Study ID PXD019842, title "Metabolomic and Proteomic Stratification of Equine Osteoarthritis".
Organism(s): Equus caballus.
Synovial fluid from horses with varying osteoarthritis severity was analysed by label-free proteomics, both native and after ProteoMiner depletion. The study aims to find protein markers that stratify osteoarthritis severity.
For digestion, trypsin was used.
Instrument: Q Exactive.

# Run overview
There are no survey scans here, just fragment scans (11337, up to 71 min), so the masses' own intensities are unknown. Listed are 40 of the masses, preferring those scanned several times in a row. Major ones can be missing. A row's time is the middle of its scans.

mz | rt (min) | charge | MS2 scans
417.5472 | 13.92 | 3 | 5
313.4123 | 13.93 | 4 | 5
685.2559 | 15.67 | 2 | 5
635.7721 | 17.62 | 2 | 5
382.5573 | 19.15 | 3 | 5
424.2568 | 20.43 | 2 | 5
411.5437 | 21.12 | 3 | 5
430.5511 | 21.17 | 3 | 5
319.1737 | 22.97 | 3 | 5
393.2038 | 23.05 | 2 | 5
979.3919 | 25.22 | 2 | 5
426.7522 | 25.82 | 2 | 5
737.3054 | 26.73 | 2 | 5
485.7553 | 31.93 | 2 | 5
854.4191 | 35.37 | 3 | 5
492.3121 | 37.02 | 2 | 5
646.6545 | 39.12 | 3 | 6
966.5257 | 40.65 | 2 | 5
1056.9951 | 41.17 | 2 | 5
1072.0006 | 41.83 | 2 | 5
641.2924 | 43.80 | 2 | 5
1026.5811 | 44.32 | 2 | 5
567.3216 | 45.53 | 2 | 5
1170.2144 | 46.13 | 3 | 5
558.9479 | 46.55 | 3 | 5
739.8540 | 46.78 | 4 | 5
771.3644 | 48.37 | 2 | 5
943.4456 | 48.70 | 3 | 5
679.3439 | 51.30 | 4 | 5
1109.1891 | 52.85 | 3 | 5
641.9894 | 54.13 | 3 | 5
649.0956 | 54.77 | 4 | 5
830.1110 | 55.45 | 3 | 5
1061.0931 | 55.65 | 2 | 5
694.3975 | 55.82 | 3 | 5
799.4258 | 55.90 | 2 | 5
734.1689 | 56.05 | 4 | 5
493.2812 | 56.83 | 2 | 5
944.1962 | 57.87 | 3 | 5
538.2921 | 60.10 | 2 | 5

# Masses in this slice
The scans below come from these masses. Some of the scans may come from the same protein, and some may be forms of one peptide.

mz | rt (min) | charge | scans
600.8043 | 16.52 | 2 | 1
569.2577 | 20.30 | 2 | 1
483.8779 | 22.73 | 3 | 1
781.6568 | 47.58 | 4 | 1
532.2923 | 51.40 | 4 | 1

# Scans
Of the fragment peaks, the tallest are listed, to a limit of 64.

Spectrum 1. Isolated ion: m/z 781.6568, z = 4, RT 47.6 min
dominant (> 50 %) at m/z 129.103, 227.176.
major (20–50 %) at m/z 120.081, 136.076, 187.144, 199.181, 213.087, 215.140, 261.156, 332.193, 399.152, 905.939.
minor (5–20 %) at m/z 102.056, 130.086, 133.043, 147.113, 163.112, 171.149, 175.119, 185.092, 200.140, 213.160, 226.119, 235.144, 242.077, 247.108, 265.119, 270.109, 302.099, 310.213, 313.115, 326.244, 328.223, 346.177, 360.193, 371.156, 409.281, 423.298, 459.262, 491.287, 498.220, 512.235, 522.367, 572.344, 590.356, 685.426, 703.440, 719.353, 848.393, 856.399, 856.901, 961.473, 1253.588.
Top hit: LLVYTILPDGEVVGDSAKYEIENC[Carbamidomethyl]LANK - 90%
From: Alpha-2-macroglobulin (A2M, F6RI47)
Labelled peaks: immonium E at 102.056 | y1-H2O at 129.103 | y1-NH3 at 130.086 | immonium C(cam) at 133.043 | immonium Y at 136.076 | y1 at 147.113 | a2 at 199.181 | b2 at 227.176 | y2 at 261.156 | int. PDG at 270.109 | int. DGE at 302.099 | int. TIL-H2O at 310.213 | b3 at 326.244 | int. TIL at 328.223 | y3 at 332.193 | int. PDGE at 399.152 | int. YTIL at 491.287 | int. PDGEV at 498.220 | b5-H2O at 572.344 | b5 at 590.356 | b6-H2O at 685.426 | b6 at 703.440 | y6 at 719.353 | y7 at 848.393 | y15++ at 856.399 | y15++ 13C at 856.901 | y16++ at 905.939 | y8 at 961.473 | y10 at 1253.588

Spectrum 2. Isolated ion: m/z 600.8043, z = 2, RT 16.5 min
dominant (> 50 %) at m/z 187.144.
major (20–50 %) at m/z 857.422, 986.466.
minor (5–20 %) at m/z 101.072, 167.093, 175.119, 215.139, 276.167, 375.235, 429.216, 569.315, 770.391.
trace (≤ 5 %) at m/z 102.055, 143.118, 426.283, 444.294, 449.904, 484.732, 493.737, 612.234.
Top hit: TLESSNH[Carbamidomethyl]VTR - 90%
From: Alpha-2-macroglobulin (A2M, F6RI47)
Labelled peaks: immonium E at 102.055 | y1 at 175.119 | a2 at 187.144 | b2 at 215.139 | y2 at 276.167 | y3 at 375.235 | y7++ at 429.216 | y8-H2O++ at 484.732 | y8++ at 493.737 | y4 at 569.315 | y6 at 770.391 | y7 at 857.422 | y8 at 986.466

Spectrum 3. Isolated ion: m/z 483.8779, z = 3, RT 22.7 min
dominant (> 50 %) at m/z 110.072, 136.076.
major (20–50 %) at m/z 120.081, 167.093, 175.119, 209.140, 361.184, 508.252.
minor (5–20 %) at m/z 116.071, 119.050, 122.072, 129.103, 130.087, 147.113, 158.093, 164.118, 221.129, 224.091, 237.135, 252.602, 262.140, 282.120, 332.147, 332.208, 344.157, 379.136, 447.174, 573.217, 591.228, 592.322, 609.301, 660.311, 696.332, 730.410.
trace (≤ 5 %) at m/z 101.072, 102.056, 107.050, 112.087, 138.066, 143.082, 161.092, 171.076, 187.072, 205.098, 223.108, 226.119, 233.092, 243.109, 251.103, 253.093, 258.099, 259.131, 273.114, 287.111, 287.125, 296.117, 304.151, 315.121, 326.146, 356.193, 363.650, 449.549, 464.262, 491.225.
Top hit: [Carbamidomethyl]-HHDGSYSTFGER - 50% / HH[Carbamidomethyl]DGSYSTFGER - 15% / H[Carbamidomethyl]HDGSYSTFGER - 5%
From: Alpha-2-macroglobulin (A2M, F6RI47), if the peptide is right
Labelled peaks, taking the likeliest candidate: immonium E at 102.056 | immonium H at 110.072 | immonium R-NH3 at 112.087 | immonium F at 120.081 | immonium Y at 136.076 | y1-NH3 at 158.093 | a1 at 167.093 | y1 at 175.119 | int. GE at 187.072 | int. FG at 205.098 | int. SY-CO at 223.108 | b3++ at 224.091 | int. SY-H2O at 233.092 | int. SY at 251.103 | b4++ at 252.602 | int. HD at 253.093 | b5-H2O++ at 287.111 | b5++ at 296.117 | a2 at 304.151 | b2 at 332.147 | y3-NH3 at 344.157 | y3 at 361.184 | b3 at 447.174 | y4-NH3 at 491.225 | y4 at 508.252 | b5-H2O at 573.217 | b5 at 591.228 | y5 at 609.301 | y6 at 696.332

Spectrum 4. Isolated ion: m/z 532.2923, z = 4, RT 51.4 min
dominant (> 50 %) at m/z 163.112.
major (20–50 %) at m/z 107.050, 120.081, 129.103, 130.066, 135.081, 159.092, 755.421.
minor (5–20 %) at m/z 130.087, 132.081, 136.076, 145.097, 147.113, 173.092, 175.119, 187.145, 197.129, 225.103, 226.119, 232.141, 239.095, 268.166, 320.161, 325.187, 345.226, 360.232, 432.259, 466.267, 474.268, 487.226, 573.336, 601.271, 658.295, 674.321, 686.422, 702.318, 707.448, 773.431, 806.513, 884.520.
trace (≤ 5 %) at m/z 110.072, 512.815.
Top hit: GRSEGNTWLTAFVLKTFAK - 90%
From: Alpha-2-macroglobulin (A2M, F6RI47)
Labelled peaks: immonium F at 120.081 | y1-H2O at 129.103 | y1-NH3 at 130.087 | y1 at 147.113 | immonium W at 159.092 | int. TAF at 320.161 | int. FVL at 360.232 | y4 at 466.267 | b5 at 487.226 | y9++ at 512.815 | b6 at 601.271 | a7 at 674.321 | b7 at 702.318 | y6 at 707.448 | y7 at 806.513

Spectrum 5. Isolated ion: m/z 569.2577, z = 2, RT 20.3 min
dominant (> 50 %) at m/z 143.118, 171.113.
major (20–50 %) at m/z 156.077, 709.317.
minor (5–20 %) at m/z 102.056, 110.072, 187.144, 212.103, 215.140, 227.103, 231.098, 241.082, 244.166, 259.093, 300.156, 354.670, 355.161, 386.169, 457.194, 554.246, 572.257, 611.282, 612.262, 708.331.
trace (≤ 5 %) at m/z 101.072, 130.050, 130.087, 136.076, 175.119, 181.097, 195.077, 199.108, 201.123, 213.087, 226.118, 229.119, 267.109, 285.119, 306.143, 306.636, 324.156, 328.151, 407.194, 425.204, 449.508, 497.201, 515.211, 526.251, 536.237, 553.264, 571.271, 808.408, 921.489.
Top hit: AVEEPPQ[Deamidated]TEH - 98%
From: Carboxylic ester hydrolase (LOC100050685, A0A9L0SFT5)
Labelled peaks: immonium E at 102.056 | immonium H at 110.072 | a2 at 143.118 | y1 at 156.077 | b2 at 171.113 | int. EP-CO at 199.108 | int. VE-CO at 201.123 | int. Q[Deamidated]T-H2O at 213.087 | int. EP at 227.103 | int. VE at 229.119 | int. Q[Deamidated]T at 231.098 | int. EE-H2O at 241.082 | int. EE at 259.093 | y2-H2O at 267.109 | y2 at 285.119 | b3 at 300.156 | int. EPP-H2O at 306.143 | y5++ at 306.636 | int. EPP at 324.156 | int. PQ[Deamidated]T at 328.151 | y6++ at 355.161 | y3 at 386.169 | int. PPQ[Deamidated]T at 425.204 | int. PQ[Deamidated]TE at 457.194 | y4-H2O at 497.201 | y4 at 515.211 | b5 at 526.251 | int. PPQ[Deamidated]TE at 554.246 | y5 at 612.262 | y6 at 709.317

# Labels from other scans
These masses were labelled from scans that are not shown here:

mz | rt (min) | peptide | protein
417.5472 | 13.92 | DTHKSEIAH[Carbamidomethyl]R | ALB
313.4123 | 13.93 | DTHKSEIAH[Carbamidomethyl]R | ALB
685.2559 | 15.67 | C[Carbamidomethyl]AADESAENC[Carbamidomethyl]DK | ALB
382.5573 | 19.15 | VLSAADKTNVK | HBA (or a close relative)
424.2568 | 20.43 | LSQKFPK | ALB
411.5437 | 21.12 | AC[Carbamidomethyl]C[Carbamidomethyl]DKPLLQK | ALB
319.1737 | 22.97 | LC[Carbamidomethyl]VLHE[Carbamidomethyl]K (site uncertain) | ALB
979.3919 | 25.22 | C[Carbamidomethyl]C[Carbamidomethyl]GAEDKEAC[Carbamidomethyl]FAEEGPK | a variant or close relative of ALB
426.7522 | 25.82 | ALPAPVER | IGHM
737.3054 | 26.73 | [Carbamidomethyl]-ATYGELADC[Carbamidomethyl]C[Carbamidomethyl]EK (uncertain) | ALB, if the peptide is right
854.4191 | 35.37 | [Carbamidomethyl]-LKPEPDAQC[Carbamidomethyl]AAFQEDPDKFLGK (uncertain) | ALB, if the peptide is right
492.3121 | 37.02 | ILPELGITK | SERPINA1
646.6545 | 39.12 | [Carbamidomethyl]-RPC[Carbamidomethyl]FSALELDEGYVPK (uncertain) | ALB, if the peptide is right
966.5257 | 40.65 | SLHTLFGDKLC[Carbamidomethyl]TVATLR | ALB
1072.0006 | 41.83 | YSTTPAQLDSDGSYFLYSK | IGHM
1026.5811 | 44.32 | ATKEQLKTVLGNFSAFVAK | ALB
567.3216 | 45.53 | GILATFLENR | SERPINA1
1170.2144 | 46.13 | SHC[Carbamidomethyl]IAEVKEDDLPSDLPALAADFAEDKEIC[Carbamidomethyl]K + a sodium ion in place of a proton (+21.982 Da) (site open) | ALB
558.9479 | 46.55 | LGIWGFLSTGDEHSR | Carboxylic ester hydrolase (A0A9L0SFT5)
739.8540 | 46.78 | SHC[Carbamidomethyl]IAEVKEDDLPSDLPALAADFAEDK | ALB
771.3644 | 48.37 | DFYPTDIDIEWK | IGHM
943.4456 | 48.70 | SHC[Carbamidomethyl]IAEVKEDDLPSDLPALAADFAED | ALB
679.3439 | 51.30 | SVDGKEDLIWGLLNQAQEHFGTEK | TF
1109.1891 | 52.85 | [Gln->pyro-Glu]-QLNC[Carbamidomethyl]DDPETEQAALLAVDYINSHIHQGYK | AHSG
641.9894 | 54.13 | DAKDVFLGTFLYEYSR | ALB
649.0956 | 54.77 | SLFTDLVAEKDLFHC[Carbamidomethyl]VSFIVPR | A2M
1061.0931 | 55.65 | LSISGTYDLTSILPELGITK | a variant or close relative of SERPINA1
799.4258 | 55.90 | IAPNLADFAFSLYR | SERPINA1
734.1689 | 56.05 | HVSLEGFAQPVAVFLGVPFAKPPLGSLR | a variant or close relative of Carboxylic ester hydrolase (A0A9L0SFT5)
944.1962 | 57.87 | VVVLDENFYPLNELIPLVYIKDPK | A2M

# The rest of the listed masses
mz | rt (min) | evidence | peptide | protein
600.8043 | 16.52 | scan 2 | TLESSNH[Carbamidomethyl]VTR | A2M
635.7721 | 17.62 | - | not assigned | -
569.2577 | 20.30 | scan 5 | AVEEPPQ[Deamidated]TEH | Carboxylic ester hydrolase (A0A9L0SFT5)
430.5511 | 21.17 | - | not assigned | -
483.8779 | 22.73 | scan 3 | [Carbamidomethyl]-HHDGSYSTFGER (uncertain) | A2M, if the peptide is right
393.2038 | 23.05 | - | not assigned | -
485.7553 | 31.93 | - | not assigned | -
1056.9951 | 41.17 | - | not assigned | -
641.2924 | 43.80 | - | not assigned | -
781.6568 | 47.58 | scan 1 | LLVYTILPDGEVVGDSAKYEIENC[Carbamidomethyl]LANK | A2M
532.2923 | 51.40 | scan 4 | GRSEGNTWLTAFVLKTFAK | A2M
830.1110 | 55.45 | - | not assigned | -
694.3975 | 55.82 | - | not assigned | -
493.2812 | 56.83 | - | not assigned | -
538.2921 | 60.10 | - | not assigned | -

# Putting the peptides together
- Scans 1, 2 and 4: 3 peptides of Alpha-2-macroglobulin (A2M, F6RI47). These scans cover residues 540-567, 1036-1054 and 1400-1409 of its 1476 residues. Scan 3 may belong here too.